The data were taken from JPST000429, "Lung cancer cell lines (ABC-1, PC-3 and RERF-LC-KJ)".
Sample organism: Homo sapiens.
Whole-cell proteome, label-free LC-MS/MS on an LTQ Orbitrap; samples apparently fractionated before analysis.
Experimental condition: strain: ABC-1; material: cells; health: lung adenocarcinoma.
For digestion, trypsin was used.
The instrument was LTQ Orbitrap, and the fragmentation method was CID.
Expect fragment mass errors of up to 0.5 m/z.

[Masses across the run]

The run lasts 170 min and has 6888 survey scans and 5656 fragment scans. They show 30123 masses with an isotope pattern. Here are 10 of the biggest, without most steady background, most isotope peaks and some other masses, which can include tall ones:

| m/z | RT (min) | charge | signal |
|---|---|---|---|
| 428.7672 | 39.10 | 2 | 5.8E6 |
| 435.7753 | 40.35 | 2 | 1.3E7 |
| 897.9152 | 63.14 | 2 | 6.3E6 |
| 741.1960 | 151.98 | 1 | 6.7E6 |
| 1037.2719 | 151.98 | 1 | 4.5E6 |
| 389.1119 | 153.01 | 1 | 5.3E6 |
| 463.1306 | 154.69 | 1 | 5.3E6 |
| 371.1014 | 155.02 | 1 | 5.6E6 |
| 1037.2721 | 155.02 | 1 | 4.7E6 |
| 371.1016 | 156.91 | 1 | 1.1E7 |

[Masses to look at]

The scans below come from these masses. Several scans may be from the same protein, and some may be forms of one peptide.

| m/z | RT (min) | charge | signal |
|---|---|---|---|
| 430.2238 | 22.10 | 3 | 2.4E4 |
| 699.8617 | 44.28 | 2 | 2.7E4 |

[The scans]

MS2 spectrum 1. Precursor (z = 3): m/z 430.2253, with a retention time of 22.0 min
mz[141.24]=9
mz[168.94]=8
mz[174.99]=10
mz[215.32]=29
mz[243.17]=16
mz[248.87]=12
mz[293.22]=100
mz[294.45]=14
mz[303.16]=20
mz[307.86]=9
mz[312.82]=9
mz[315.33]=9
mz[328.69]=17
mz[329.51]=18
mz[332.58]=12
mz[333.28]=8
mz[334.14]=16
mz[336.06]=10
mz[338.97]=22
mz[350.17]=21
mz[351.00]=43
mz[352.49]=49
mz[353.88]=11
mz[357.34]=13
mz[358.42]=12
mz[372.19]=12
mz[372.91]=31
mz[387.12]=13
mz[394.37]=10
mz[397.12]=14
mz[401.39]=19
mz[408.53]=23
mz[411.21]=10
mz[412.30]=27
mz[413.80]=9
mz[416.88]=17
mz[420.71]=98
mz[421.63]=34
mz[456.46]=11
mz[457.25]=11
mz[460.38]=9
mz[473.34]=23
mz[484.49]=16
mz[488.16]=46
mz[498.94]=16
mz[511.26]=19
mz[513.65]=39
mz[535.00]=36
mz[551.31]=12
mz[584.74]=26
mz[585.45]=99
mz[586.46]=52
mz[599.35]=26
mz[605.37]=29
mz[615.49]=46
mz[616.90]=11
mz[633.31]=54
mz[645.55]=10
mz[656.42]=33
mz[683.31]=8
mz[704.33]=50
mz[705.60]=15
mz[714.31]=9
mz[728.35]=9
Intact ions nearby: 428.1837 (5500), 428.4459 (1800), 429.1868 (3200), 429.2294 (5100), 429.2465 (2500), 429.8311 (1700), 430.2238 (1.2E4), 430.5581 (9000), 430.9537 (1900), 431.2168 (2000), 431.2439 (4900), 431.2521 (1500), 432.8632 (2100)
Explained peaks: 303.16 y2 +QR | 633.31 y5 +SKD | 704.33 y6 +A | 352.49 y6^2 | 401.39 y7^2 +P | 488.16 b5 | 293.22 b6^2 +P | 656.42 b7 +A | 328.69 b7^2 | 372.19 b8^2 or b11^3
ID: NGKTSPASKDQR
Confidence in the match: toss-up
Alternatives: VAHEPVAPPEDK (long shot)
Protein: BMP-2-inducible protein kinase (BMP2K, Q9NSY1), if the peptide is right

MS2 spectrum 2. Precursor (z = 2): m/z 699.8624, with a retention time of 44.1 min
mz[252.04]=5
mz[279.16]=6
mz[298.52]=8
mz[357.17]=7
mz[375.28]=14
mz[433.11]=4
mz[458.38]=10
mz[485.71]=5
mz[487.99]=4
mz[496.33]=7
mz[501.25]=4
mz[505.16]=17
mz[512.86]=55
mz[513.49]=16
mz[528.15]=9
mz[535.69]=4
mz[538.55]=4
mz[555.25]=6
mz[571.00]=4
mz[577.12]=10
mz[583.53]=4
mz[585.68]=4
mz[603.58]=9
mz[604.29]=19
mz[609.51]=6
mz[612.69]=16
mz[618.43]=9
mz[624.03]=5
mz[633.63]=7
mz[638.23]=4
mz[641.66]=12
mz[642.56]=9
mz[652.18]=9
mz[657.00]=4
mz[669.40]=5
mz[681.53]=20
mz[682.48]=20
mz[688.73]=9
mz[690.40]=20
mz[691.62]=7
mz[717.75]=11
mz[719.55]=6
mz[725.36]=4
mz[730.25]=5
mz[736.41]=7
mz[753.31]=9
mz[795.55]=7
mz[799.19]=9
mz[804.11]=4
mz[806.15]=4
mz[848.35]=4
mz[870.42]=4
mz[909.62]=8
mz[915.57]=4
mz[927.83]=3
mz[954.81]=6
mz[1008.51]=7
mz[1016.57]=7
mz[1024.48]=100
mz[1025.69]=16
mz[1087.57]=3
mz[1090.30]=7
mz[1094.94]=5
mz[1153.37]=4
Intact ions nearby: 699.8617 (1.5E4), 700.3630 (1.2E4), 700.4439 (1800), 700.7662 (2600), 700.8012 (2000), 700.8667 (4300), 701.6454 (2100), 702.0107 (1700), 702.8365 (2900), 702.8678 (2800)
Explained peaks: -
ID: not identified

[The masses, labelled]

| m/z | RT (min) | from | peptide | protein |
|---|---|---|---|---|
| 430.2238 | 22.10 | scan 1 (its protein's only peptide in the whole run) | NGKTSPASKDQR (uncertain) | BMP2K, if the peptide is right (rests on one peptide) |
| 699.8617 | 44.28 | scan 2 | no label | - |